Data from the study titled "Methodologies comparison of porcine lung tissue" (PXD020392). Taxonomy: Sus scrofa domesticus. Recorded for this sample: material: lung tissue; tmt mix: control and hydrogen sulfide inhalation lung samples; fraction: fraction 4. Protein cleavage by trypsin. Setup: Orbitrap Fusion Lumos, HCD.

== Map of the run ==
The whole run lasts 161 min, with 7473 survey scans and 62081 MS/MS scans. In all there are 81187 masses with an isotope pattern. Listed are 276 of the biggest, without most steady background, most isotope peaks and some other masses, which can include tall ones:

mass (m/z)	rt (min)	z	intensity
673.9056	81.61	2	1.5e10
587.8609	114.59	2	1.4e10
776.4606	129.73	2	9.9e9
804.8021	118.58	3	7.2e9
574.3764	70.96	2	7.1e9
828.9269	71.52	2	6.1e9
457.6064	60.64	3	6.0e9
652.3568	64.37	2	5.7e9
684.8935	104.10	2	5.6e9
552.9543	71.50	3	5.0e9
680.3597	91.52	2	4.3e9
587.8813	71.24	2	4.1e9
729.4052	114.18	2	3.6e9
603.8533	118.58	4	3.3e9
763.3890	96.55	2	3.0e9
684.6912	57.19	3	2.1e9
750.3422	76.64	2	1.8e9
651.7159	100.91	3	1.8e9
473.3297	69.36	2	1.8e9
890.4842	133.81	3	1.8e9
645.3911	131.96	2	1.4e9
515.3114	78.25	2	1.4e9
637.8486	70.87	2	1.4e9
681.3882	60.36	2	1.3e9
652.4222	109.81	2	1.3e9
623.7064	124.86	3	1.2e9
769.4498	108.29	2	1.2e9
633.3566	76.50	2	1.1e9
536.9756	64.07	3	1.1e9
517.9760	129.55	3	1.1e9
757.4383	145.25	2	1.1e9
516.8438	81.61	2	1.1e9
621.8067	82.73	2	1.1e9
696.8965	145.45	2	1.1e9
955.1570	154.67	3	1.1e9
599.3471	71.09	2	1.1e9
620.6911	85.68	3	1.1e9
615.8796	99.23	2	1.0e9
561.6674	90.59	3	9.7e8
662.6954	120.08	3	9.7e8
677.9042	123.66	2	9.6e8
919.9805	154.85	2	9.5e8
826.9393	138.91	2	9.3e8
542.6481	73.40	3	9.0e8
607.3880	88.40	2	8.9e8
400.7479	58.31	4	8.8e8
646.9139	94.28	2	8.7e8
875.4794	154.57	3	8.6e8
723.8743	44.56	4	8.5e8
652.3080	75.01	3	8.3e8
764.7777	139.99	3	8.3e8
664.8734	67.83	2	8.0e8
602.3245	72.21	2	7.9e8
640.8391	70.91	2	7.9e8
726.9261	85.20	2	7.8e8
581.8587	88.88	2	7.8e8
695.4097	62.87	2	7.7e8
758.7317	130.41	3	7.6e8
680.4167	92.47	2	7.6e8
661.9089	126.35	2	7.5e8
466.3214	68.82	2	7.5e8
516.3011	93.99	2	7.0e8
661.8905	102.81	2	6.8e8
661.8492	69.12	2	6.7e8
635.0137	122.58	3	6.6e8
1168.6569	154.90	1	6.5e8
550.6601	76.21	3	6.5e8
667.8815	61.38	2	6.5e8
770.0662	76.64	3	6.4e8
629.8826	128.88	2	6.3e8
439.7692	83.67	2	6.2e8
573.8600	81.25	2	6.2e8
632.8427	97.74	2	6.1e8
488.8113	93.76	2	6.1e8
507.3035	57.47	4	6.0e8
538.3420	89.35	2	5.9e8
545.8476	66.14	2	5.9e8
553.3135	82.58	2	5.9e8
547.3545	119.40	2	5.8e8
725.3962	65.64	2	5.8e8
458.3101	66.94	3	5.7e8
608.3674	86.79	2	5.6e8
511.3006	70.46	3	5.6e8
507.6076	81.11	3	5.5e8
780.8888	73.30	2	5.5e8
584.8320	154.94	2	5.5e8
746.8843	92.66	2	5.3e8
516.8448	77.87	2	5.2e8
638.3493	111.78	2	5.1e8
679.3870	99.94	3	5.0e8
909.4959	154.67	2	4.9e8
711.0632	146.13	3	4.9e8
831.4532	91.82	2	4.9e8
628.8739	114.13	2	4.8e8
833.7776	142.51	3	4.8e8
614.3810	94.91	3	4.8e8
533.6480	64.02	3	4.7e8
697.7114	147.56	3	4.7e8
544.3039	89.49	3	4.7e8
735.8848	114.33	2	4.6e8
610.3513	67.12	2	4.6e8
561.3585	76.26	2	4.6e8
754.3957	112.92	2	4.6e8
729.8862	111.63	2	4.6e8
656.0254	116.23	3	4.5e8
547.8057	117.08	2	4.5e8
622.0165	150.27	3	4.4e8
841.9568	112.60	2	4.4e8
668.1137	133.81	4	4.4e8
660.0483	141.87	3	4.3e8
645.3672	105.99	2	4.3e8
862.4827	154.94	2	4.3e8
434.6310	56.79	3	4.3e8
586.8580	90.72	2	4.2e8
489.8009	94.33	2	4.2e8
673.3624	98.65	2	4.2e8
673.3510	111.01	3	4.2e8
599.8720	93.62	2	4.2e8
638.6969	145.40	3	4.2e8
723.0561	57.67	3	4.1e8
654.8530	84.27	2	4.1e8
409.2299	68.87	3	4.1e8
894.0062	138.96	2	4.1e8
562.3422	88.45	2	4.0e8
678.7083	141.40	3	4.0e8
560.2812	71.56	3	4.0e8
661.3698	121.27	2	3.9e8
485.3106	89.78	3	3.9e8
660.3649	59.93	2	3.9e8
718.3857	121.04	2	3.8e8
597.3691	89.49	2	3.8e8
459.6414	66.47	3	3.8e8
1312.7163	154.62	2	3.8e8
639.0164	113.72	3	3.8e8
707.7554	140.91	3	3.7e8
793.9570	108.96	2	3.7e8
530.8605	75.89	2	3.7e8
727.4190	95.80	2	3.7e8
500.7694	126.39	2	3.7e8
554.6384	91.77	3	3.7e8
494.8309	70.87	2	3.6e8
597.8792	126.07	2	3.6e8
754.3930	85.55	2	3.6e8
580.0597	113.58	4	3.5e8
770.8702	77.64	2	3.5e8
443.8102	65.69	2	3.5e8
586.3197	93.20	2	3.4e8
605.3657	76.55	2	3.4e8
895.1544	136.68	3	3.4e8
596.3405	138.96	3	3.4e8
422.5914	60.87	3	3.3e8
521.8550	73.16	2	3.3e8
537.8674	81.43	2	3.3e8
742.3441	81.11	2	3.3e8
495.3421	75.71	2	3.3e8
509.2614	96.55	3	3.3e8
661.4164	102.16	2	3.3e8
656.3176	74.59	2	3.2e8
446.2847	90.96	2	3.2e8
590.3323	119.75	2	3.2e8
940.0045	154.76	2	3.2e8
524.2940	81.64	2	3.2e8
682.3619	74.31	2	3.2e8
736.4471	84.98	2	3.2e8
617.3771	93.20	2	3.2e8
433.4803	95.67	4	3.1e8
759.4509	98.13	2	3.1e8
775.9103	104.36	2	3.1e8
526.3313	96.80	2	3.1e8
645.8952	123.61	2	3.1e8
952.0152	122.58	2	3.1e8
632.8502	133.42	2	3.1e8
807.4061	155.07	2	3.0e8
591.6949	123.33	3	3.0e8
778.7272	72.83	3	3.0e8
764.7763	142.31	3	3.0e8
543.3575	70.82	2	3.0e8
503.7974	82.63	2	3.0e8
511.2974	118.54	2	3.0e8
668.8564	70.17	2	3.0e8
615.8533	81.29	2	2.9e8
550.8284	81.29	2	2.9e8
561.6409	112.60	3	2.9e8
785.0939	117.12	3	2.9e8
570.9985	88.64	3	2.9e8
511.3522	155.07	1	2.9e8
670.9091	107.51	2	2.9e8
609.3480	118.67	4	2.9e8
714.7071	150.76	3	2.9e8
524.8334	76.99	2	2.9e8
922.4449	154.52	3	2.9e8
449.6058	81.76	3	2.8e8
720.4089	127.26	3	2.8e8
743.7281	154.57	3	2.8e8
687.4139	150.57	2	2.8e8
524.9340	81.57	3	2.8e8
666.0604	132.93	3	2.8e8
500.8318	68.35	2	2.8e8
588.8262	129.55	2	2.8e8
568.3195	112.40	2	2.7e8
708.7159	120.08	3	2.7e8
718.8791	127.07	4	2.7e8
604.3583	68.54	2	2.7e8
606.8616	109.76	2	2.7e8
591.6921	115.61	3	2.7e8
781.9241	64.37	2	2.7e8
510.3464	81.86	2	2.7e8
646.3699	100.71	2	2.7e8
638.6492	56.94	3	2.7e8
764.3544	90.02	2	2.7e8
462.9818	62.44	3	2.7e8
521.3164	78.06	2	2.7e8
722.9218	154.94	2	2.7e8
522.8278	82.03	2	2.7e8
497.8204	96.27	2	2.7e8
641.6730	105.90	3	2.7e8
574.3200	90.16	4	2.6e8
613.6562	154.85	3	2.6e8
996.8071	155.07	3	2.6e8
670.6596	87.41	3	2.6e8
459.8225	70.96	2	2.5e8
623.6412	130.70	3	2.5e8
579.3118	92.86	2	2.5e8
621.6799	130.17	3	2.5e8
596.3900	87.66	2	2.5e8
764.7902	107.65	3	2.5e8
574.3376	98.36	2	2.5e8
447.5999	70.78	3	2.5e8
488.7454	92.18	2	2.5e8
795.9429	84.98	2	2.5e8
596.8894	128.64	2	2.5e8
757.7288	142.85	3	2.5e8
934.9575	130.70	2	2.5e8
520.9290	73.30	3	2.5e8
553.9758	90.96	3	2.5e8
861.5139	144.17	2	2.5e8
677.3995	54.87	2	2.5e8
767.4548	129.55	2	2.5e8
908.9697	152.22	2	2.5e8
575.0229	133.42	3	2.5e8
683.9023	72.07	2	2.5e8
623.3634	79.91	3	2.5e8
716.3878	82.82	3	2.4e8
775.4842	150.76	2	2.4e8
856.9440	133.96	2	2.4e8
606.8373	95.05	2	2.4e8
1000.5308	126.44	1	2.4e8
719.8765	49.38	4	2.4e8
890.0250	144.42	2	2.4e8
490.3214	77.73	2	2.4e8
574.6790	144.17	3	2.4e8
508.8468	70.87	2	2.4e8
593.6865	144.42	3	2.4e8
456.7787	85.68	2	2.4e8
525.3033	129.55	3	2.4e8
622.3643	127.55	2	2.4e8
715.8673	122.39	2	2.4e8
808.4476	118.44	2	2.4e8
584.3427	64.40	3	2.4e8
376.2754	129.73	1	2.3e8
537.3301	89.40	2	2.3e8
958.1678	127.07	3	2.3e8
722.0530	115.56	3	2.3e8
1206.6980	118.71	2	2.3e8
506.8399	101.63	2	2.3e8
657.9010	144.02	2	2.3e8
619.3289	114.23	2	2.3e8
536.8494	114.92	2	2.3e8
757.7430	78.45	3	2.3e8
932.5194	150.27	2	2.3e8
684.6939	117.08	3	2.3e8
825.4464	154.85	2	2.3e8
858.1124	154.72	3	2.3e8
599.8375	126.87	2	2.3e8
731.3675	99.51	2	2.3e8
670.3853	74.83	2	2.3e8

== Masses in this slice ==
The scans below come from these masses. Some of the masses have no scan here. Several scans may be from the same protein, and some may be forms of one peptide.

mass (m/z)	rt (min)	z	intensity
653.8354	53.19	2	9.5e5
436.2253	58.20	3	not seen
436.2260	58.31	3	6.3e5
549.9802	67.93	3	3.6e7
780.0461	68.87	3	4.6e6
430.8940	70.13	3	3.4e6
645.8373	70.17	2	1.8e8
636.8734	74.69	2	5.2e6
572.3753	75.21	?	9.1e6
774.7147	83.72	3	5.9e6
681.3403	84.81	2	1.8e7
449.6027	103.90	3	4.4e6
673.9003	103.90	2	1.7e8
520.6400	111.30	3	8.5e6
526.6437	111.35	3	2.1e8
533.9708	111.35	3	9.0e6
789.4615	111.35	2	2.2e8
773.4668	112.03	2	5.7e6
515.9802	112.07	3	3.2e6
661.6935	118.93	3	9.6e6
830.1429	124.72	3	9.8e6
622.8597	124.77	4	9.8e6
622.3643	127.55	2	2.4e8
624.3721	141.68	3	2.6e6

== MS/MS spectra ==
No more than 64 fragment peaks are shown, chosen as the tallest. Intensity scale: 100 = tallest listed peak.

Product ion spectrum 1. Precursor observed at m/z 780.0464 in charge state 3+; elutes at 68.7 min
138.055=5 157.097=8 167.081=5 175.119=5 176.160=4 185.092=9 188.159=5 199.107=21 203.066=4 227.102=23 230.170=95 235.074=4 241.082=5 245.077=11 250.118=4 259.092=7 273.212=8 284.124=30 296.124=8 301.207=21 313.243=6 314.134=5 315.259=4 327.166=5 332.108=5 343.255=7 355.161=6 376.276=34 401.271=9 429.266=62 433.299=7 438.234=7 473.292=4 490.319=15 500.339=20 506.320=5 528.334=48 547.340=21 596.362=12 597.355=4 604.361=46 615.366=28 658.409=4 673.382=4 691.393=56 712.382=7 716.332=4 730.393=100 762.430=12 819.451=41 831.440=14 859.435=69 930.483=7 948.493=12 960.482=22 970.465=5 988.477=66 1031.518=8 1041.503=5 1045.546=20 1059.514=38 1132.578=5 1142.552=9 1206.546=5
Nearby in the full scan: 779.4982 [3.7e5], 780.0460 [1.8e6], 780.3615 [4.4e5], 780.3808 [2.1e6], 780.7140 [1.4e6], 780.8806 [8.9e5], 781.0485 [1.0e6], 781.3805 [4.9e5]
Putative IDs:
- [+229.1629]-AQVSDEEAM[+15.9949]SPEGASGGNK[+229.1629] | 99%
Protein: Sialophorin (A0A8D1L0F1)
Fragment annotation: 376.28 y1; 490.32 y2; 547.34 y3; 604.36 y4; 691.39 y5; 762.43 y6; 819.45 y7; 948.49 y8; 1045.55 y9; 1132.58 y10; 301.21 b1; 429.27 b2; 528.33 b3; 615.37 b4; 730.39 b5; 859.44 b6; 988.48 b7; 1059.51 b8; 1206.55 b9; 473.29 y2-17; 673.38 y5-18; 930.48 y8-18; 597.36 b4-18; 712.38 b5-18; 970.47 b7-18; 1041.50 b8-18; 1142.55 b9-64; 273.21 a1; 401.27 a2; 500.34 a3; 831.44 a6; 960.48 a7; 1031.52 a8; 157.10 int. SP-28; 167.08 int. SP-18; 185.09 int. SP; 199.11 int. PE-28; 203.07 int. SD; 227.10 int. PE; 235.07 int. M[+15.9949]S; 241.08 int. EE-18; 245.08 int. DE; 259.09 int. EE; 284.12 int. PEG; 296.12 int. SPE-18; 314.13 int. SPE; 332.11 int. SDE; 355.16 int. PEGA; 230.17 cleaved tag

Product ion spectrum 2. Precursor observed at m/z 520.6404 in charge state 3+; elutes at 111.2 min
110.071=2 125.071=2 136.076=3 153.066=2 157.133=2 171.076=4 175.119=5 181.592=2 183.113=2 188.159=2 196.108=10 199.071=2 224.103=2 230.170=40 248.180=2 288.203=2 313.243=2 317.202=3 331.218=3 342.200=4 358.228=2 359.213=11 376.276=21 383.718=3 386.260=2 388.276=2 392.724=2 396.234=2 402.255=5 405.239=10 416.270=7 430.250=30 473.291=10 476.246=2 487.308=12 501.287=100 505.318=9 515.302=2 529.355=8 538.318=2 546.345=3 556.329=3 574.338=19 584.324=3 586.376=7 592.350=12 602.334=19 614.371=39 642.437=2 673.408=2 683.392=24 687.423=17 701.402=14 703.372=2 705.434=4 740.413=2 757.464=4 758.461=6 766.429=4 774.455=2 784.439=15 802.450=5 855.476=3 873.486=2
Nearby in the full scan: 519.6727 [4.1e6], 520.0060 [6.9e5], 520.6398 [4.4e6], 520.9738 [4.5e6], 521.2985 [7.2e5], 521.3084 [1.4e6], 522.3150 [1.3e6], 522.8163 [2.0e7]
Putative IDs:
- [+229.1629]-EAALSTALS[-18.0106]EK[+229.1629] | 85%
Protein: Prelamin-A/C (LMNA, Q3ZD69)
Fragment annotation: 376.28 y1; 505.32 y2; 574.34 y3; 687.42 y4; 758.46 y5; 359.21 b1; 430.25 b2; 501.29 b3; 614.37 b4; 701.40 b5; 802.45 b6; 873.49 b7; 487.31 y2-18; 556.33 y3-18; 592.35 y10-18^2; 683.39 b5-18; 784.44 b6-18; 855.48 b7-18; 331.22 a1; 402.26 a2; 473.29 a3; 586.38 a4; 673.41 a5; 774.46 a6; 171.08 int. S[-18.0106]E-28; 183.11 int. LS[-18.0106]; 199.07 int. S[-18.0106]E; 230.17 cleaved tag

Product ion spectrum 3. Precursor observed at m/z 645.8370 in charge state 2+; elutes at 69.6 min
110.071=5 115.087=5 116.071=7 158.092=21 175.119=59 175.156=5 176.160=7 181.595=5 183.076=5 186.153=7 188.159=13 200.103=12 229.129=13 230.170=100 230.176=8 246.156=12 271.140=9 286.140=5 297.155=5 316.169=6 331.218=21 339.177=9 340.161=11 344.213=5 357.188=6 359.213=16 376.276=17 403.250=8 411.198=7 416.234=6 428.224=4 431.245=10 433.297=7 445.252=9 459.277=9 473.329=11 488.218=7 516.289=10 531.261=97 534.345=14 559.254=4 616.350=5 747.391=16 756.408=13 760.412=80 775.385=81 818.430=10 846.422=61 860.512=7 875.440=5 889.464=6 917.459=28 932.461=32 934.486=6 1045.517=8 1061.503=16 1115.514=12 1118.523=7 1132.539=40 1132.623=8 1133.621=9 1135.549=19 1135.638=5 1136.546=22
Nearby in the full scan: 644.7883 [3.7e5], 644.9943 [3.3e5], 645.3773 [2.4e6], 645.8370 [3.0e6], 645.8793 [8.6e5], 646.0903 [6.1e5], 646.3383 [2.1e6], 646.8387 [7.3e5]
Putative IDs:
- [+229.1629]-EGDLMAAQAR | 99%
Protein: Prelamin-A/C (LMNA, Q3ZD69)
Fragment annotation: 175.12 y1; 246.16 y2; 445.25 y4; 516.29 y5; 760.41 y7; 875.44 y8; 932.46 y9; 359.21 b1; 416.23 b2; 531.26 b3; 775.39 b5; 846.42 b6; 917.46 b7; 1045.52 b8; 158.09 y1-17; 229.13 y2-17; 357.19 y3-17; 428.22 y4-17; 331.22 a1; 747.39 a5; 818.43 a6; 889.46 a7; 200.10 int. AQ; 271.14 int. AAQ; 286.14 int. GDL; 316.17 int. LMA; 230.17 cleaved tag

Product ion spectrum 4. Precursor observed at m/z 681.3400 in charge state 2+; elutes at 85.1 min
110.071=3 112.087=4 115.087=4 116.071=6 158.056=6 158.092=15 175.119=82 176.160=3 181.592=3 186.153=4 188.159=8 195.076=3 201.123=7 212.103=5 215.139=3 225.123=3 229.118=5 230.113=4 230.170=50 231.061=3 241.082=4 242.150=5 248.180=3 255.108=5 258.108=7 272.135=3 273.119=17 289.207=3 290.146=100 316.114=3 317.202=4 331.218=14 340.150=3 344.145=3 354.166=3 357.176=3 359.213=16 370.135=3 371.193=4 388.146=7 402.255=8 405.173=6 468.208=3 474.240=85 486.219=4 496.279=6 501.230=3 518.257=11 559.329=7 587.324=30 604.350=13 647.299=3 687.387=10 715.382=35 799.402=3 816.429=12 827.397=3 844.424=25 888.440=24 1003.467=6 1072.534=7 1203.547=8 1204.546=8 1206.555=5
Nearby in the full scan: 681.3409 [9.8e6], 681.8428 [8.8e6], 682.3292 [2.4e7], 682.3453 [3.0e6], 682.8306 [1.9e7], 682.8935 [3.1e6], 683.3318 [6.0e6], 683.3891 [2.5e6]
Putative IDs:
- [+229.1629]-EDLQELN[+0.9840]DR | 99%
Protein: Prelamin-A/C (LMNA, Q3ZD69)
Fragment annotation: 175.12 y1; 290.15 y2; 405.17 y3; 518.26 y4; 647.30 y5; 888.44 y7; 1003.47 y8; 359.21 b1; 474.24 b2; 587.32 b3; 715.38 b4; 844.42 b5; 1072.53 b7; 158.09 y1-17; 272.14 y2-18; 273.12 y2-17; 388.15 y3-17; 501.23 y4-17; 827.40 b5-17; 331.22 a1; 559.33 a3; 687.39 a4; 816.43 a5; 201.12 int. DL-28; 229.12 int. DL; 230.11 int. QE-28; 231.06 int. N[+0.9840]D; 242.15 int. LQ; 258.11 int. QE; 344.15 int. LN[+0.9840]D; 357.18 int. DLQ; 371.19 int. LQE; 486.22 int. DLQE; 112.09 imm. R-17; 230.17 cleaved tag

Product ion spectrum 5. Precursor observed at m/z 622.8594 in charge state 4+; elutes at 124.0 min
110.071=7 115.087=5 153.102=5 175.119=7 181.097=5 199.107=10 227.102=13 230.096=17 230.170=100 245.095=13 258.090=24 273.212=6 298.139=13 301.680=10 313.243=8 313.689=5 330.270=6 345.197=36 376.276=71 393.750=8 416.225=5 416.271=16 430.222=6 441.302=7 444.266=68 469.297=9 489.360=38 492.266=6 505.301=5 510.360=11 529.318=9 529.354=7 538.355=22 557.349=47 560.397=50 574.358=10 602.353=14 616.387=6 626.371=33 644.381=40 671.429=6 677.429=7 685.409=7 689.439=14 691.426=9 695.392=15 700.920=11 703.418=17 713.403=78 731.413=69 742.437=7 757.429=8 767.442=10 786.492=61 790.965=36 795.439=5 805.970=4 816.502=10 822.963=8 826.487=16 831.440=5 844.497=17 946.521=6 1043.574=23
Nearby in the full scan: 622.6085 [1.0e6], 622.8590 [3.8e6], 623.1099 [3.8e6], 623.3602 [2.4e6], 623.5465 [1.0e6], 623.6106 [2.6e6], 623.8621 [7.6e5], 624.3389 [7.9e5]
Putative IDs:
- [+229.1629]-DVLSSLPM[+15.9949]K[+229.1629]PC[+57.0215]PEAIK[+229.1629] | 99%
Protein: CD9 antigen (CD9, Q8WMQ3)
Fragment annotation: 376.28 y1; 489.36 y2; 560.40 y3; 689.44 y4; 786.49 y5; 393.75 y5^2; 946.52 y6; 1043.57 y7; 700.92 y8^2; 822.96 y10^2; 345.20 b1; 444.27 b2; 557.35 b3; 644.38 b4; 731.41 b5; 844.50 b6; 671.43 y4-18; 790.97 y10-64^2; 626.37 b4-18; 713.40 b5-18; 826.49 b6-18; 416.27 a2; 529.35 a3; 616.39 a4; 703.42 a5; 816.50 a6; 199.11 int. PE-28; 227.10 int. PE; 230.10 int. PC[+57.0215]-28; 245.10 int. PM[+15.9949]; 258.09 int. PC[+57.0215]; 298.14 int. PEA; 505.30 int. M[+15.9949]K[+229.1629]; 602.35 int. PM[+15.9949]K[+229.1629]; 230.17 cleaved tag

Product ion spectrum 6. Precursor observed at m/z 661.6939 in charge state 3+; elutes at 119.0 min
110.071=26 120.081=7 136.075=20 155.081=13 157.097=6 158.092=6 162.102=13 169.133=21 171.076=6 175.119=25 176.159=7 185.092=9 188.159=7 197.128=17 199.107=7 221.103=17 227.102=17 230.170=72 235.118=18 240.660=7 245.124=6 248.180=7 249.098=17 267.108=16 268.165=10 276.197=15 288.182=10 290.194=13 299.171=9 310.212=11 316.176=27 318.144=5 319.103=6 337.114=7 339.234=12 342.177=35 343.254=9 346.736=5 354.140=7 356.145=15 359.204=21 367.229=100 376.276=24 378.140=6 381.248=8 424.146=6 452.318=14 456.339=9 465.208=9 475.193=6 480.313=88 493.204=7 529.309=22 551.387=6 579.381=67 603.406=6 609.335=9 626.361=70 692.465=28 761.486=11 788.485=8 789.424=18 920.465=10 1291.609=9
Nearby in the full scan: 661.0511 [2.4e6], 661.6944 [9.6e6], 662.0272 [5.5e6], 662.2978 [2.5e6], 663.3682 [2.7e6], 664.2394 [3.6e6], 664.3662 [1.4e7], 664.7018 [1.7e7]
Putative IDs:
- [+229.1629]-HIVLS[-18.0106]GGSTMYPGLPSR | 75%
- [+229.1629]-HIVLSGGS[-18.0106]TMYPGLPSR | 10%
- [+229.1629]-HIVLSGGST[-18.0106]MYPGLPSR | 5%
Too few site-determining ions to place the modification firmly.
Protein: Actin-related protein 2 (ACTR2, A0A8D1SF70)
Fragment annotation (top candidate): 175.12 y1; 359.20 y3; 529.31 y5; 626.36 y6; 789.42 y7; 920.47 y8; 1291.61 y13; 367.23 b1; 480.31 b2; 240.66 b2^2; 579.38 b3; 290.19 b3^2; 692.47 b4; 346.74 b4^2; 761.49 b5; 381.25 b5^2; 158.09 y1-17; 245.12 y2-17; 342.18 y3-17; 609.34 y6-17; 339.23 a1; 452.32 a2; 551.39 a3; 155.08 int. PG; 157.10 int. PS-28; 185.09 int. PS; 268.17 int. PGL; 318.14 int. YPG; 110.07 imm. H; 136.08 imm. Y; 230.17 cleaved tag

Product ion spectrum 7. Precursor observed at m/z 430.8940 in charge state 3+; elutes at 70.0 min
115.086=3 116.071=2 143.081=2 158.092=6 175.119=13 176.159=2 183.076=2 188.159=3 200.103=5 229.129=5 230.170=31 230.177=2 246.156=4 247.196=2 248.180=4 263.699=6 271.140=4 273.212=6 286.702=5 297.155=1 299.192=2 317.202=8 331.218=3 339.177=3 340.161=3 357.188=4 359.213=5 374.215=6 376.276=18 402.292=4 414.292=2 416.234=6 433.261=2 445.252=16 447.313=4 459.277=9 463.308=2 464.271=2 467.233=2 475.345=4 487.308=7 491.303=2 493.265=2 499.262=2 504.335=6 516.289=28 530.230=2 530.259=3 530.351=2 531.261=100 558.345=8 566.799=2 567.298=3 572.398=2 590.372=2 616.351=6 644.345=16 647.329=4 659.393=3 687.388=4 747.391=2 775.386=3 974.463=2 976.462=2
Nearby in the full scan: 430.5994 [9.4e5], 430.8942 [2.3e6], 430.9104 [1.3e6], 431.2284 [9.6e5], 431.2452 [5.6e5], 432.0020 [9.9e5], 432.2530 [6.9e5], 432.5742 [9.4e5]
Same neutral mass as scan 3, at another charge and at about the same time. Shared peaks include that scan's b1, b2, b3, b5, y1, y2, y4 and y5.
Putative IDs:
- [+229.1629]-EGDLMAAQAR | 99%
Protein: Prelamin-A/C (LMNA, Q3ZD69)
Fragment annotation: 175.12 y1; 246.16 y2; 374.22 y3; 445.25 y4; 516.29 y5; 647.33 y6; 359.21 b1; 416.23 b2; 531.26 b3; 644.35 b4; 775.39 b5; 158.09 y1-17; 229.13 y2-17; 357.19 y3-17; 499.26 y5-17; 331.22 a1; 616.35 a4; 747.39 a5; 115.09 int. AA-28; 143.08 int. AA; 200.10 int. AQ; 271.14 int. AAQ; 230.17 cleaved tag

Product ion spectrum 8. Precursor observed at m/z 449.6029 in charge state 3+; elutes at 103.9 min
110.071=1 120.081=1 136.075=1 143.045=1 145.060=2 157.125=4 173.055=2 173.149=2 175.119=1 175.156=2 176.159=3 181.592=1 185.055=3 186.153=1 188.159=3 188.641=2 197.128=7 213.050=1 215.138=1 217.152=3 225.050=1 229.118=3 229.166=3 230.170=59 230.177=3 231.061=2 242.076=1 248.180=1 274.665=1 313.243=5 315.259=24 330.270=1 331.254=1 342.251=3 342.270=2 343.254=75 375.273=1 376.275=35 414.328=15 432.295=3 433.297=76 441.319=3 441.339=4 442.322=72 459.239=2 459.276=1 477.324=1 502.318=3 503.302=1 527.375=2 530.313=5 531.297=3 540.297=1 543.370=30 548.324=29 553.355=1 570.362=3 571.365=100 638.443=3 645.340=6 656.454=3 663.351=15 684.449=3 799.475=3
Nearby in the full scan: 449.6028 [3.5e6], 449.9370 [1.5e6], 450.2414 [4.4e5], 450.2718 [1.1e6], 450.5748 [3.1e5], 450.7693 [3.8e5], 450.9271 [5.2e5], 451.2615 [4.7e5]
Putative IDs:
- [+229.1629]-LVEIDN[+0.9840]GK[+229.1629] | 99%
Protein: Prelamin-A/C (LMNA, Q3ZD69)
Fragment annotation: 376.28 y1; 188.64 y1^2; 433.30 y2; 217.15 y2^2; 548.32 y3; 274.67 y3^2; 663.35 y4; 343.25 b1; 442.32 b2; 571.37 b3; 684.45 b4; 799.48 b5; 530.31 y3-18; 531.30 y3-17; 645.34 y4-18; 553.36 b3-18; 315.26 a1; 414.33 a2; 543.37 a3; 656.45 a4; 145.06 int. N[+0.9840]G-28; 173.06 int. N[+0.9840]G; 229.12 int. VE; 231.06 int. DN[+0.9840]; 230.17 cleaved tag

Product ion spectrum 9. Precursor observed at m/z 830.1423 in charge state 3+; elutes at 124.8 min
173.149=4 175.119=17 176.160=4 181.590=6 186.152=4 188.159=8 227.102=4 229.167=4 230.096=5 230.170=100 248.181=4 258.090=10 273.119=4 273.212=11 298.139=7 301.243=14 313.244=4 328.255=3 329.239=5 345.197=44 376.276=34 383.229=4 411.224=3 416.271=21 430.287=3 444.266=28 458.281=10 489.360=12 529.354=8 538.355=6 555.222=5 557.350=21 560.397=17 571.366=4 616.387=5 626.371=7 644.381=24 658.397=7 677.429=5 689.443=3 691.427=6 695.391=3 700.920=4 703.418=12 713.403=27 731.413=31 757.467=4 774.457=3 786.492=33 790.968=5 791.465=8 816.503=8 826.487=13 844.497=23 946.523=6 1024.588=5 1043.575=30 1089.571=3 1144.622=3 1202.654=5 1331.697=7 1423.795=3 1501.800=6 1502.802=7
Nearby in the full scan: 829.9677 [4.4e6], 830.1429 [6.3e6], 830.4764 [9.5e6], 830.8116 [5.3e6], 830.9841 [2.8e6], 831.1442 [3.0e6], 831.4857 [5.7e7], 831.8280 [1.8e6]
Same neutral mass as scan 5, at another charge. The peaks in common include that scan's y1, y2, y3, y4, y5, y6, y7 and y8^2.
Putative IDs:
- [+229.1629]-DVLSSLPM[+15.9949]K[+229.1629]PC[+57.0215]PEAIK[+229.1629] | 99%
Protein: CD9 antigen (CD9, Q8WMQ3)
Fragment annotation: 376.28 y1; 489.36 y2; 560.40 y3; 689.44 y4; 786.49 y5; 946.52 y6; 1043.58 y7; 700.92 y8^2; 345.20 b1; 444.27 b2; 557.35 b3; 644.38 b4; 731.41 b5; 844.50 b6; 626.37 b4-18; 713.40 b5-18; 826.49 b6-18; 1024.59 b8-64; 416.27 a2; 529.35 a3; 616.39 a4; 703.42 a5; 816.50 a6; 227.10 int. PE; 230.10 int. PC[+57.0215]-28; 258.09 int. PC[+57.0215]; 298.14 int. PEA; 411.22 int. PEAI; 555.22 int. PC[+57.0215]PEA; 230.17 cleaved tag

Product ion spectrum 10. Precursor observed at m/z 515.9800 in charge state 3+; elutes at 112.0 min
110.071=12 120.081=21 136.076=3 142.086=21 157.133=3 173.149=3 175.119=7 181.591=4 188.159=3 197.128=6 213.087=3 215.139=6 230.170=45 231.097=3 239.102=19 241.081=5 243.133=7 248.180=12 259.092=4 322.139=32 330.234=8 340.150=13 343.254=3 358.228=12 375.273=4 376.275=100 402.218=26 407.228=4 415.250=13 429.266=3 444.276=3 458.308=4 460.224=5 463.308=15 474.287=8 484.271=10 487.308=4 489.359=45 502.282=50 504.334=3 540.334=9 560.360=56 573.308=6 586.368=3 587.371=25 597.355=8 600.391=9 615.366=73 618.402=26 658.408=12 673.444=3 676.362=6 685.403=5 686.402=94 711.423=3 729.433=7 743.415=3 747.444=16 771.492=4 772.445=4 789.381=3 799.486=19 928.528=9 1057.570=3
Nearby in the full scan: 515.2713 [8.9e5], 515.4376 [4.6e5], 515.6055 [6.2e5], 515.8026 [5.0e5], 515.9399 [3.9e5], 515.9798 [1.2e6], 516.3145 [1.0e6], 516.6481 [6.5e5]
Putative IDs:
- [+229.1629]-QGSLALEEIK[+229.1629] | 99%
Protein: Sialophorin (A0A8D1L0F1)
Fragment annotation: 376.28 y1; 489.36 y2; 618.40 y3; 747.44 y4; 358.23 b1; 415.25 b2; 502.28 b3; 615.37 b4; 686.40 b5; 799.49 b6; 928.53 b7; 1057.57 b8; 600.39 y3-18; 729.43 y4-18; 484.27 b3-18; 597.36 b4-18; 330.23 a1; 474.29 a3; 587.37 a4; 658.41 a5; 771.49 a6; 215.14 int. LE-28; 231.10 int. EE-28; 241.08 int. EE-18; 243.13 int. LE; 259.09 int. EE; 230.17 cleaved tag

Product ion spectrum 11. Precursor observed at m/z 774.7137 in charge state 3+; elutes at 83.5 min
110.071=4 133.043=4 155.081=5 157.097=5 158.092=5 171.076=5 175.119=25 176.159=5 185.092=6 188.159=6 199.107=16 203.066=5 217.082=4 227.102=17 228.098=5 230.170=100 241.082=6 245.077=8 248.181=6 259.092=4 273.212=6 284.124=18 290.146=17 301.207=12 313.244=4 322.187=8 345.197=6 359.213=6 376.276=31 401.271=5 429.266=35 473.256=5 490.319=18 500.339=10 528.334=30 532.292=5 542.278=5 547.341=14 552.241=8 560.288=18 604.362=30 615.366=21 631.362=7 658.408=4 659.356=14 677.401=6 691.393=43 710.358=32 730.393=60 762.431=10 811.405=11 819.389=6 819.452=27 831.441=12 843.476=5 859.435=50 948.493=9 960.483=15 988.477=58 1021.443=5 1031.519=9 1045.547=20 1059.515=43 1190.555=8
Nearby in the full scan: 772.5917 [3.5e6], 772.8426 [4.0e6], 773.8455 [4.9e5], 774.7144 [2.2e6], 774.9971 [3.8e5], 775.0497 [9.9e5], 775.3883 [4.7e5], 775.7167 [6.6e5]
Against scan 1, the neutral mass is about 16.00 Da lighter. The peaks in common include scan 1's y2, y3, y4, y5, y6, y7, y8 and y9. Shifted by that mass: scan 1's b9 to 1190.56.
Putative IDs:
- [+229.1629]-AQVSDEEAMSPEGASGGNK[+229.1629] | 99%
Protein: Sialophorin (A0A8D1L0F1)
Fragment annotation: 376.28 y1; 490.32 y2; 547.34 y3; 604.36 y4; 691.39 y5; 762.43 y6; 819.45 y7; 948.49 y8; 1045.55 y9; 301.21 b1; 429.27 b2; 528.33 b3; 615.37 b4; 730.39 b5; 859.44 b6; 988.48 b7; 1059.52 b8; 1190.56 b9; 273.21 a1; 401.27 a2; 500.34 a3; 831.44 a6; 960.48 a7; 1031.52 a8; 157.10 int. SP-28; 185.09 int. SP; 199.11 int. PE-28; 203.07 int. SD; 217.08 int. DE-28; 227.10 int. PE; 241.08 int. EE-18; 245.08 int. DE; 259.09 int. EE; 284.12 int. PEG; 230.17 cleaved tag

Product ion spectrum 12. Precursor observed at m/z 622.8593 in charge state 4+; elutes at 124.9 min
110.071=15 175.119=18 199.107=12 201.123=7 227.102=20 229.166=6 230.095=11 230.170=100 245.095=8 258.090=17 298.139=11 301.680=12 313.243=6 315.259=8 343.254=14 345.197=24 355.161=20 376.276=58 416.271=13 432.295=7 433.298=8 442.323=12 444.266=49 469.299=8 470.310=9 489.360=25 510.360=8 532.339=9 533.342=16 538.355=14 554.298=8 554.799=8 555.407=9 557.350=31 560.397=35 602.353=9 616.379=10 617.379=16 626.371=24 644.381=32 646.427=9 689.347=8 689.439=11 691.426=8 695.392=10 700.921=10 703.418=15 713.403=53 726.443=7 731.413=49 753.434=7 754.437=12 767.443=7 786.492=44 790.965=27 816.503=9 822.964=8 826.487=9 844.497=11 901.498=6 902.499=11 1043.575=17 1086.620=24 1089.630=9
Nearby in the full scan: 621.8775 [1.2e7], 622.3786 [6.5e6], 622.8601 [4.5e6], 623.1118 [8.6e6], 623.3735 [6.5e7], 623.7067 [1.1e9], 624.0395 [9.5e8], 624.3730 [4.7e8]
The same precursor as scan 5. Recurring here: scan 5's y1, y2, y3, y4, y5, y7, y8^2 and y10^2.
Putative IDs:
- [+229.1629]-DVLSSLPM[+15.9949]K[+229.1629]PC[+57.0215]PEAIK[+229.1629] | 99%
Protein: CD9 antigen (CD9, Q8WMQ3)
Fragment annotation: 376.28 y1; 489.36 y2; 560.40 y3; 689.44 y4; 786.49 y5; 1043.58 y7; 700.92 y8^2; 822.96 y10^2; 345.20 b1; 444.27 b2; 557.35 b3; 644.38 b4; 731.41 b5; 844.50 b6; 790.97 y10-64^2; 626.37 b4-18; 713.40 b5-18; 826.49 b6-18; 416.27 a2; 703.42 a5; 816.50 a6; 199.11 int. PE-28; 201.12 int. LS; 227.10 int. PE; 230.10 int. PC[+57.0215]-28; 245.10 int. PM[+15.9949]; 258.09 int. PC[+57.0215]; 298.14 int. PEA; 602.35 int. PM[+15.9949]K[+229.1629]; 230.17 cleaved tag

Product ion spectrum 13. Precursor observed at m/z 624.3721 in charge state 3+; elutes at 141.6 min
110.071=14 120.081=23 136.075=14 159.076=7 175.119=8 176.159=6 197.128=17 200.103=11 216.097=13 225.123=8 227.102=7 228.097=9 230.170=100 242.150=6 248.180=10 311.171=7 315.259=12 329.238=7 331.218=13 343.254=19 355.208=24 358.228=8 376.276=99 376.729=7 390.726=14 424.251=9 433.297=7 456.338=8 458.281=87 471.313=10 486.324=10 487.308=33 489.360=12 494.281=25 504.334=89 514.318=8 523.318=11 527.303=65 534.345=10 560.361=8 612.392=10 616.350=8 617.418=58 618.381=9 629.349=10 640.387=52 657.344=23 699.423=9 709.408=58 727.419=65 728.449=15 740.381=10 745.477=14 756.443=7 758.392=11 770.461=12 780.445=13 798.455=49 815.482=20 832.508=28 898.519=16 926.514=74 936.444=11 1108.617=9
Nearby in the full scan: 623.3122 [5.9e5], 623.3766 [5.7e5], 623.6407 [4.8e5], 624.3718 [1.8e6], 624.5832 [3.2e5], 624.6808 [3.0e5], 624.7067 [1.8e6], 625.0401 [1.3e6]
Putative IDs:
- [+229.1629]-IDS[-18.0106]LSAQLSQLQK[+229.1629] | 90%
Protein: Prelamin-A/C (LMNA, Q3ZD69)
Fragment annotation: 376.28 y1; 504.33 y2; 617.42 y3; 745.48 y4; 832.51 y5; 343.25 b1; 458.28 b2; 527.30 b3; 640.39 b4; 727.42 b5; 798.46 b6; 926.51 b7; 486.32 y2-18; 487.31 y2-17; 728.45 y4-17; 815.48 y5-17; 709.41 b5-18; 780.45 b6-18; 1108.62 b9-18; 315.26 a1; 612.39 a4; 699.42 a5; 770.46 a6; 898.52 a7; 159.08 int. SA; 200.10 int. AQ; 216.10 int. SQ; 242.15 int. QL; 230.17 cleaved tag

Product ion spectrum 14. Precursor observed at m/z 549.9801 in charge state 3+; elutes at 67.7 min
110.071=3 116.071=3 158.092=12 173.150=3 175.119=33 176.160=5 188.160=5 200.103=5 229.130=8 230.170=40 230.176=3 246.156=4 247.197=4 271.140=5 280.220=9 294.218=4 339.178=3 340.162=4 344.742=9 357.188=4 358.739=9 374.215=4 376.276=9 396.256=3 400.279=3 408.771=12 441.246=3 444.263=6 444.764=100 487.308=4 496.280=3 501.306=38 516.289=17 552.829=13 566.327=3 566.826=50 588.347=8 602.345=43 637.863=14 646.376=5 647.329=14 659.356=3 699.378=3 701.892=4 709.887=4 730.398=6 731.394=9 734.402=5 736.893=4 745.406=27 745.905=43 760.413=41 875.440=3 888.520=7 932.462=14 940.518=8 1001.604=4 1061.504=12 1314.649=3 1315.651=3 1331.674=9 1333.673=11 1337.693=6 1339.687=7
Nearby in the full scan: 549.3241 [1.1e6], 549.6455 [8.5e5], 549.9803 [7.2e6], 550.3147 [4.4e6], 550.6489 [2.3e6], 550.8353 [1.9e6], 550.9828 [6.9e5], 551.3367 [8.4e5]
Relative to scan 7, this peptide measures about 357.26 Da heavier. Shared peaks include scan 7's y1, y2, y3, y5 and y6. Moved by the same mass: that scan's b3 to 888.52 (b4 here), b4 to 1001.60 (b5 here).
Putative IDs:
- [+229.1629]-K[+229.1629]EGDLMAAQAR | 99%
Protein: Prelamin-A/C (LMNA, Q3ZD69)
Fragment annotation: 175.12 y1; 246.16 y2; 374.22 y3; 516.29 y5; 647.33 y6; 760.41 y7; 875.44 y8; 932.46 y9; 1061.50 y10; 294.22 b1^2; 358.74 b2^2; 888.52 b4; 444.76 b4^2; 1001.60 b5; 501.31 b5^2; 566.83 b6^2; 602.35 b7^2; 637.86 b8^2; 701.89 b9^2; 158.09 y1-17; 229.13 y2-17; 357.19 y3-17; 200.10 int. AQ; 271.14 int. AAQ; 230.17 cleaved tag

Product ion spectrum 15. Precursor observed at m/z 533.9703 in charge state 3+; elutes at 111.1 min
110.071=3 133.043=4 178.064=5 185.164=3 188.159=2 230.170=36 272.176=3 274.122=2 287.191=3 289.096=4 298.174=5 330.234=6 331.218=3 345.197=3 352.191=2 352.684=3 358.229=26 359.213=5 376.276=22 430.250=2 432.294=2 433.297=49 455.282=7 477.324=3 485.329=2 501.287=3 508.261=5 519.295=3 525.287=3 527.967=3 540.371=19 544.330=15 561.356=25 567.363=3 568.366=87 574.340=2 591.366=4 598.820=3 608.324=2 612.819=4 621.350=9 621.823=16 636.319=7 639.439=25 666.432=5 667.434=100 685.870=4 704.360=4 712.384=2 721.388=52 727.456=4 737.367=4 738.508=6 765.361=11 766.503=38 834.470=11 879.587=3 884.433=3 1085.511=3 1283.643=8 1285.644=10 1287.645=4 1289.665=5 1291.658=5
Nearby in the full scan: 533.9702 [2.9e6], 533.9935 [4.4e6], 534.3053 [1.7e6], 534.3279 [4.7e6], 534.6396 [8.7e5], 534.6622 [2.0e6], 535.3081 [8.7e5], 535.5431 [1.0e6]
Putative IDs: unassigned

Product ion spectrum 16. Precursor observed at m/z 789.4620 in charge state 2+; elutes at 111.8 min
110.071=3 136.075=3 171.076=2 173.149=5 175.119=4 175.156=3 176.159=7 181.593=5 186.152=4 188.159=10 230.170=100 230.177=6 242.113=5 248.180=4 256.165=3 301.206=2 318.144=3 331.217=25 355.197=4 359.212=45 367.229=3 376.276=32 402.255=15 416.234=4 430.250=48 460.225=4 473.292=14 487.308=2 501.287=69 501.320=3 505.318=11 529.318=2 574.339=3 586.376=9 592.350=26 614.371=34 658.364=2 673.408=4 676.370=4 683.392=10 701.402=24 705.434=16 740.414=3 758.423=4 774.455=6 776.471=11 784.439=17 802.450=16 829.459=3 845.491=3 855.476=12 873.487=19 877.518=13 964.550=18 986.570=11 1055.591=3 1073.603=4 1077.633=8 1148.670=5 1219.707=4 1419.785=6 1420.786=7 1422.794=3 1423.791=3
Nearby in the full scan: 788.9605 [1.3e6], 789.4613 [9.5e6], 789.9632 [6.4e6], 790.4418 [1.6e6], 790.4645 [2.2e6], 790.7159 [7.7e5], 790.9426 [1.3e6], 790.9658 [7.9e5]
Relative to scan 2, the neutral mass is about 18.01 Da heavier. The peaks in common include scan 2's b2, b3, b4, b5, b6, b7, y1 and y2. Moved by the same mass: that scan's y3 to 592.35, y4 to 705.43, y5 to 776.47.
Putative IDs:
- [+229.1629]-EAALSTALSEK[+229.1629] | 99%
Protein: Prelamin-A/C (LMNA, Q3ZD69)
Fragment annotation: 376.28 y1; 505.32 y2; 592.35 y3; 705.43 y4; 776.47 y5; 877.52 y6; 964.55 y7; 1077.63 y8; 1148.67 y9; 1219.71 y10; 359.21 b1; 430.25 b2; 501.29 b3; 614.37 b4; 701.40 b5; 802.45 b6; 873.49 b7; 986.57 b8; 1073.60 b9; 487.31 y2-18; 574.34 y3-18; 683.39 b5-18; 784.44 b6-18; 855.48 b7-18; 1055.59 b9-18; 331.22 a1; 402.26 a2; 473.29 a3; 586.38 a4; 673.41 a5; 774.46 a6; 845.49 a7; 256.17 int. AAL; 230.17 cleaved tag

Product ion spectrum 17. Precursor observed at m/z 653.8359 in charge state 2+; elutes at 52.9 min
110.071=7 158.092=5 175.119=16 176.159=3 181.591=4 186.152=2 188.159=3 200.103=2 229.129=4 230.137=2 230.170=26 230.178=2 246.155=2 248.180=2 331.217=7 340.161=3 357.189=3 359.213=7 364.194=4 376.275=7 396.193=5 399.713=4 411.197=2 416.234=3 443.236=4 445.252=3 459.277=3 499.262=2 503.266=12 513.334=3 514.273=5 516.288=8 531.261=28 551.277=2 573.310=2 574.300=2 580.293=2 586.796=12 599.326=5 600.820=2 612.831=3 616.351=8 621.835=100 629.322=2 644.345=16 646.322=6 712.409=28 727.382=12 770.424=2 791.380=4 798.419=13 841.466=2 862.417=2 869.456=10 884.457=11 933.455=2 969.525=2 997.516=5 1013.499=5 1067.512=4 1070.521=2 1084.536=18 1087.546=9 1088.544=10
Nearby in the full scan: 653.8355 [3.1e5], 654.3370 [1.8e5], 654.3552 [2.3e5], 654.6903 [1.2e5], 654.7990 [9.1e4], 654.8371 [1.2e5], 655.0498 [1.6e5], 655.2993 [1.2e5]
Relative to scan 7, this peptide measures about 16.00 Da heavier. The peaks in common include scan 7's b1, b2, b3, b4, y1, y2, y4 and y5. Moved by the same mass: scan 7's b5 to 791.38.
Putative IDs:
- [+229.1629]-EGDLM[+15.9949]AAQAR | 99%
Protein: Prelamin-A/C (LMNA, Q3ZD69)
Fragment annotation: 175.12 y1; 246.16 y2; 445.25 y4; 516.29 y5; 359.21 b1; 416.23 b2; 531.26 b3; 644.35 b4; 791.38 b5; 862.42 b6; 933.46 b7; 158.09 y1-17; 229.13 y2-17; 357.19 y3-17; 499.26 y5-17; 599.33 y6-64; 712.41 y7-64; 884.46 y9-64; 727.38 b5-64; 798.42 b6-64; 869.46 b7-64; 997.52 b8-64; 331.22 a1; 503.27 a3; 616.35 a4; 621.84 precursor-64^2; 230.17 cleaved tag

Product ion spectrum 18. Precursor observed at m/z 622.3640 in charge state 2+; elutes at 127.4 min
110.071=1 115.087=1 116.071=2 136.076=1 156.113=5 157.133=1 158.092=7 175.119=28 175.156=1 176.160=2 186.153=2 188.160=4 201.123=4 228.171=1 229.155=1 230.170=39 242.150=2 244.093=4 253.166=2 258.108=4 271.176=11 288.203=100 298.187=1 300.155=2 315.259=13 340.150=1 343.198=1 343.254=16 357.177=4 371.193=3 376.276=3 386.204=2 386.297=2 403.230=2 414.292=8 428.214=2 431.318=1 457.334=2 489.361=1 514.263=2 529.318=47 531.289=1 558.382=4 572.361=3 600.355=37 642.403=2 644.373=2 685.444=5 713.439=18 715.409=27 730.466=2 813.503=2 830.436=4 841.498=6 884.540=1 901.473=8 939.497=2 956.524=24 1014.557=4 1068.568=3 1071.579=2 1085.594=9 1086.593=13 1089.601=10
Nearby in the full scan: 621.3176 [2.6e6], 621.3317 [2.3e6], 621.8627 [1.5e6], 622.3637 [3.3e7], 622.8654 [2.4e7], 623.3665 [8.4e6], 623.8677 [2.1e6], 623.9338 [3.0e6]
Putative IDs:
- [+229.1629]-LADALQDLR | 99%
Protein: Prelamin-A/C (LMNA, Q3ZD69)
Fragment annotation: 175.12 y1; 288.20 y2; 403.23 y3; 531.29 y4; 644.37 y5; 715.41 y6; 830.44 y7; 901.47 y8; 343.25 b1; 414.29 b2; 529.32 b3; 600.36 b4; 713.44 b5; 841.50 b6; 956.52 b7; 158.09 y1-17; 271.18 y2-17; 386.20 y3-17; 514.26 y4-17; 939.50 b7-17; 315.26 a1; 386.30 a2; 572.36 a4; 685.44 a5; 813.50 a6; 242.15 int. LQ; 244.09 int. QD; 258.11 int. ADA; 300.16 int. DAL; 357.18 int. LQD; 371.19 int. ADAL; 428.21 int. DALQ; 230.17 cleaved tag

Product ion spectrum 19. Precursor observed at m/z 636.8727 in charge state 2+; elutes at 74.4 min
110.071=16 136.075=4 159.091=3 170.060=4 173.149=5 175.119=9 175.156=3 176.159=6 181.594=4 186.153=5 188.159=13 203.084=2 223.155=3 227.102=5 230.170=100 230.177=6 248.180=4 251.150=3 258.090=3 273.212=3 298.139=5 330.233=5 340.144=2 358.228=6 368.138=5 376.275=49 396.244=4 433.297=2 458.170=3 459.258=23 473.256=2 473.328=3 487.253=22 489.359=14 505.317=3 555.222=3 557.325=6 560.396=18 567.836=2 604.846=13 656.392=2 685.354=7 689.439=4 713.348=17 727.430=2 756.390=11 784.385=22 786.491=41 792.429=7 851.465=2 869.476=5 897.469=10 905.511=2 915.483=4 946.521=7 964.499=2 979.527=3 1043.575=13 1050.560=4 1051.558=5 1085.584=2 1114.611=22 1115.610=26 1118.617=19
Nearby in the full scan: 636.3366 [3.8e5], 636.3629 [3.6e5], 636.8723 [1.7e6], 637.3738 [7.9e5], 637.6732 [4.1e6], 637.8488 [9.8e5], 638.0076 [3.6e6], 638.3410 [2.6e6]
Relative to scan 9, the neutral mass is about 1215.67 Da lighter. Shared peaks include that scan's y1, y2, y3, y4, y5 and y6.
Putative IDs:
- [+229.1629]-PC[+57.0215]PEAIK[+229.1629] | 99%
Protein: CD9 antigen (CD9, Q8WMQ3)
Fragment annotation: 376.28 y1; 489.36 y2; 560.40 y3; 689.44 y4; 786.49 y5; 946.52 y6; 487.25 b2; 713.35 b4; 784.39 b5; 897.47 b6; 459.26 a2; 685.35 a4; 756.39 a5; 869.48 a6; 298.14 int. PEA; 458.17 int. C[+57.0215]PEA; 230.17 cleaved tag

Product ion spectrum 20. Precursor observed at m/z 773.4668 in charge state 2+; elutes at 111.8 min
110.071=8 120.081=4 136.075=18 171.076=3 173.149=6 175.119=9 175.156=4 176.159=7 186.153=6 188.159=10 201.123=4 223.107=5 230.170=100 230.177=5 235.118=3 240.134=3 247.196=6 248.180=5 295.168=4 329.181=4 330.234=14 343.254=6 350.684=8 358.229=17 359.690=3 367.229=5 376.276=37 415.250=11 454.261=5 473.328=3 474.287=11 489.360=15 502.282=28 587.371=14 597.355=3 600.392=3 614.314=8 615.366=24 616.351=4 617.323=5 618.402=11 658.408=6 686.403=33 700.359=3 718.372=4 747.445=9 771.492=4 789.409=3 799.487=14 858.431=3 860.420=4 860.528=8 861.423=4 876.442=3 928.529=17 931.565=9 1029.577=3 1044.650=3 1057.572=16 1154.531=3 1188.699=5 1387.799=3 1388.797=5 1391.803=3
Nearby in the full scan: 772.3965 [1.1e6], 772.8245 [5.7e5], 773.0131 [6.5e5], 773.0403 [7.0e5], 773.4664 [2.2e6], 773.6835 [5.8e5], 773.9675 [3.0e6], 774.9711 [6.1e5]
Same neutral mass as scan 10, in a different charge state and at about the same time. The peaks in common include scan 10's b5, b6, b7, b8, y1, y2, y3 and y4.
Putative IDs:
- [+229.1629]-QGSLALEEIK[+229.1629] | 99%
Protein: Sialophorin (A0A8D1L0F1)
Fragment annotation: 376.28 y1; 489.36 y2; 618.40 y3; 747.45 y4; 860.53 y5; 931.57 y6; 1044.65 y7; 1188.70 y9; 358.23 b1; 415.25 b2; 502.28 b3; 615.37 b4; 686.40 b5; 799.49 b6; 928.53 b7; 1057.57 b8; 600.39 y3-18; 597.36 b4-18; 330.23 a1; 474.29 a3; 587.37 a4; 658.41 a5; 771.49 a6; 1029.58 a8; 201.12 int. SL; 329.18 int. GSLA; 230.17 cleaved tag

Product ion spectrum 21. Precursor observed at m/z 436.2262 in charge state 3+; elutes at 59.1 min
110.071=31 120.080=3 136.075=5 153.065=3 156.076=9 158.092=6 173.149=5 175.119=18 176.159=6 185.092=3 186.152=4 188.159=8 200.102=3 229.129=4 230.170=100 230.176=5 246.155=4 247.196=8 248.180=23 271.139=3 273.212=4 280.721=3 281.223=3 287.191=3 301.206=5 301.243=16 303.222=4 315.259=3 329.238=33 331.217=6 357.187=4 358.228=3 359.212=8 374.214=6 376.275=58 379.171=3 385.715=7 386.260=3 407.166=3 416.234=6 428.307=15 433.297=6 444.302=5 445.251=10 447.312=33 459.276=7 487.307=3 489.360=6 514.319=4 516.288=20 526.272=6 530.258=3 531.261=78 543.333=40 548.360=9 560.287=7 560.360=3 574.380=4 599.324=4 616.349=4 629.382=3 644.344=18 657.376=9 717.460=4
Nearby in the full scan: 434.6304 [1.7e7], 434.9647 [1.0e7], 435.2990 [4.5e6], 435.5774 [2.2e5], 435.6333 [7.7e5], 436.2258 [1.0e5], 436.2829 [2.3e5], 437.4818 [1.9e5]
Same neutral mass as scan 17, in a different charge state, but 6 min later. Shared peaks include scan 17's b1, b2, b3, b4, y1, y2, y4 and y5.
Putative IDs:
- [+229.1629]-EGDLM[+15.9949]AAQAR | 99%
Protein: Prelamin-A/C (LMNA, Q3ZD69)
Fragment annotation: 175.12 y1; 246.16 y2; 374.21 y3; 445.25 y4; 516.29 y5; 359.21 b1; 416.23 b2; 531.26 b3; 644.34 b4; 158.09 y1-17; 229.13 y2-17; 357.19 y3-17; 599.32 y6-64; 331.22 a1; 616.35 a4; 271.14 int. AAQ; 230.17 cleaved tag

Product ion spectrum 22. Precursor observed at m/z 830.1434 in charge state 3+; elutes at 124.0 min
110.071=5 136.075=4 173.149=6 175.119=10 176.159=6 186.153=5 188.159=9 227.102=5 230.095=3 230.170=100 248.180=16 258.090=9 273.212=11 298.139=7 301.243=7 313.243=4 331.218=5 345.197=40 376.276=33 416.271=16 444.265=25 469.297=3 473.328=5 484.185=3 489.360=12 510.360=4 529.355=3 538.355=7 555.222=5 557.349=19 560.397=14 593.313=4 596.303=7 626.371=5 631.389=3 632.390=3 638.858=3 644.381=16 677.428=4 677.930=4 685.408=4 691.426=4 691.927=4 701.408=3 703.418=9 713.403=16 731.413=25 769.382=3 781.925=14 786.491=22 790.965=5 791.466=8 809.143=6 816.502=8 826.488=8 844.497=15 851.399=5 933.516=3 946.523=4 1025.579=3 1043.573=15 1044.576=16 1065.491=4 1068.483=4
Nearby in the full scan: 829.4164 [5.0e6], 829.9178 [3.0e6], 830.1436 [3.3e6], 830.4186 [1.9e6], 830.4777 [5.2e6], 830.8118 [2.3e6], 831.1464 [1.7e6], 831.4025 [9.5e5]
Same neutral mass as scan 5, at another charge and at about the same time. Recurring here: scan 5's b5, b6, y1, y2, y3, y5, y6 and y7.
Putative IDs:
- [+229.1629]-DVLSSLPM[+15.9949]K[+229.1629]PC[+57.0215]PEAIK[+229.1629] | 99%
Protein: CD9 antigen (CD9, Q8WMQ3)
Fragment annotation: 376.28 y1; 489.36 y2; 560.40 y3; 786.49 y5; 946.52 y6; 1043.57 y7; 345.20 b1; 444.27 b2; 557.35 b3; 644.38 b4; 731.41 b5; 844.50 b6; 626.37 b4-18; 713.40 b5-18; 826.49 b6-18; 416.27 a2; 529.36 a3; 703.42 a5; 816.50 a6; 227.10 int. PE; 230.10 int. PC[+57.0215]-28; 258.09 int. PC[+57.0215]; 298.14 int. PEA; 484.19 int. PC[+57.0215]PE; 555.22 int. PC[+57.0215]PEA; 230.17 cleaved tag; 1044.58 y7+i

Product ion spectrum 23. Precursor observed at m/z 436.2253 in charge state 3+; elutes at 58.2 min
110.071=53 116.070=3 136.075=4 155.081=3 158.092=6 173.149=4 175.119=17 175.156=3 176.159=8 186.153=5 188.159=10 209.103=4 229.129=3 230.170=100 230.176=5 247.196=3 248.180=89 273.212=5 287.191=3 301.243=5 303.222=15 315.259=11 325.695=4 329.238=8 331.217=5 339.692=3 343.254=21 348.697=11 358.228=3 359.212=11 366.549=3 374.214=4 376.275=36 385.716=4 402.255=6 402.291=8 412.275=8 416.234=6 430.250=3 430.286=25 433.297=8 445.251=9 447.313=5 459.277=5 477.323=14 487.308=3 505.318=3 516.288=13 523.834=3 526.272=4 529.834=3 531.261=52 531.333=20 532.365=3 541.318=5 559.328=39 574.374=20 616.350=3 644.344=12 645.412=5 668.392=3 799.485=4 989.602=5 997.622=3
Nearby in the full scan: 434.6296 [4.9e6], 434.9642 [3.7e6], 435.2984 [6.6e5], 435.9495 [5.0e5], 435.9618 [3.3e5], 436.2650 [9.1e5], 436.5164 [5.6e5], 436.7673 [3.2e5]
The same precursor as scan 21. Recurring here: scan 21's b1, b2, b3, b4, y1, y3, y4 and y5.
Putative IDs:
- [+229.1629]-EGDLM[+15.9949]AAQAR | 99%
Protein: Prelamin-A/C (LMNA, Q3ZD69)
Fragment annotation: 175.12 y1; 374.21 y3; 445.25 y4; 516.29 y5; 359.21 b1; 416.23 b2; 531.26 b3; 644.34 b4; 158.09 y1-17; 229.13 y2-17; 331.22 a1; 616.35 a4; 230.17 cleaved tag

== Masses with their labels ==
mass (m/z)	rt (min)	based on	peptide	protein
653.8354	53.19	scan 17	[+229.1629]-EGDLM[+15.9949]AAQAR	LMNA
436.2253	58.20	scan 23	[+229.1629]-EGDLM[+15.9949]AAQAR	LMNA
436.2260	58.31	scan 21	[+229.1629]-EGDLM[+15.9949]AAQAR	LMNA
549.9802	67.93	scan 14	[+229.1629]-K[+229.1629]EGDLMAAQAR	LMNA
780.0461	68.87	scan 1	[+229.1629]-AQVSDEEAM[+15.9949]SPEGASGGNK[+229.1629]	Sialophorin (A0A8D1L0F1)
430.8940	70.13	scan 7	[+229.1629]-EGDLMAAQAR	LMNA
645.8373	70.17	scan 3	[+229.1629]-EGDLMAAQAR	LMNA
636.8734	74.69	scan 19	[+229.1629]-PC[+57.0215]PEAIK[+229.1629]	CD9
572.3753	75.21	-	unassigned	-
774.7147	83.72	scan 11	[+229.1629]-AQVSDEEAMSPEGASGGNK[+229.1629]	Sialophorin (A0A8D1L0F1)
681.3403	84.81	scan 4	[+229.1629]-EDLQELN[+0.9840]DR	LMNA
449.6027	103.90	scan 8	[+229.1629]-LVEIDN[+0.9840]GK[+229.1629]	LMNA
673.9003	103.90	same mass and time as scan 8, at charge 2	[+229.1629]-LVEIDN[+0.9840]GK[+229.1629]	LMNA
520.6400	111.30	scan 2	[+229.1629]-EAALSTALS[-18.0106]EK[+229.1629]	LMNA
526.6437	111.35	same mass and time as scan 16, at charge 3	[+229.1629]-EAALSTALSEK[+229.1629]	LMNA
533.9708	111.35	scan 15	unassigned	-
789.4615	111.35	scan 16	[+229.1629]-EAALSTALSEK[+229.1629]	LMNA
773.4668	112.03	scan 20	[+229.1629]-QGSLALEEIK[+229.1629]	Sialophorin (A0A8D1L0F1)
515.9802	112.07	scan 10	[+229.1629]-QGSLALEEIK[+229.1629]	Sialophorin (A0A8D1L0F1)
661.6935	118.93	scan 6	[+229.1629]-HIVLS[-18.0106]GGSTMYPGLPSR (site uncertain)	ACTR2
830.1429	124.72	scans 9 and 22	[+229.1629]-DVLSSLPM[+15.9949]K[+229.1629]PC[+57.0215]PEAIK[+229.1629]	CD9
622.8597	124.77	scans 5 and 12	[+229.1629]-DVLSSLPM[+15.9949]K[+229.1629]PC[+57.0215]PEAIK[+229.1629]	CD9
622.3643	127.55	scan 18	[+229.1629]-LADALQDLR	LMNA
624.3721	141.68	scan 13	[+229.1629]-IDS[-18.0106]LSAQLSQLQK[+229.1629]	LMNA

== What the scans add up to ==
- Scans 1, 10, 11 and 20: 2 peptides of Sialophorin (A0A8D1L0F1). These scans cover residues 407-425 and 452-461 of its 499 residues.
- Scans 2, 3, 4, 7, 8, 13, 14, 16, 17, 18, 21 and 23: 7 peptides of Prelamin-A/C (LMNA, Q3ZD69). These scans cover residues 33-41, 123-133, 145-155, 226-233, 241-249 and 299-311 of its 664 residues.
- Scans 5, 9, 12, 19 and 22: 2 peptides of CD9 antigen (CD9, Q8WMQ3). These scans cover residues 169-184 of its 226 residues.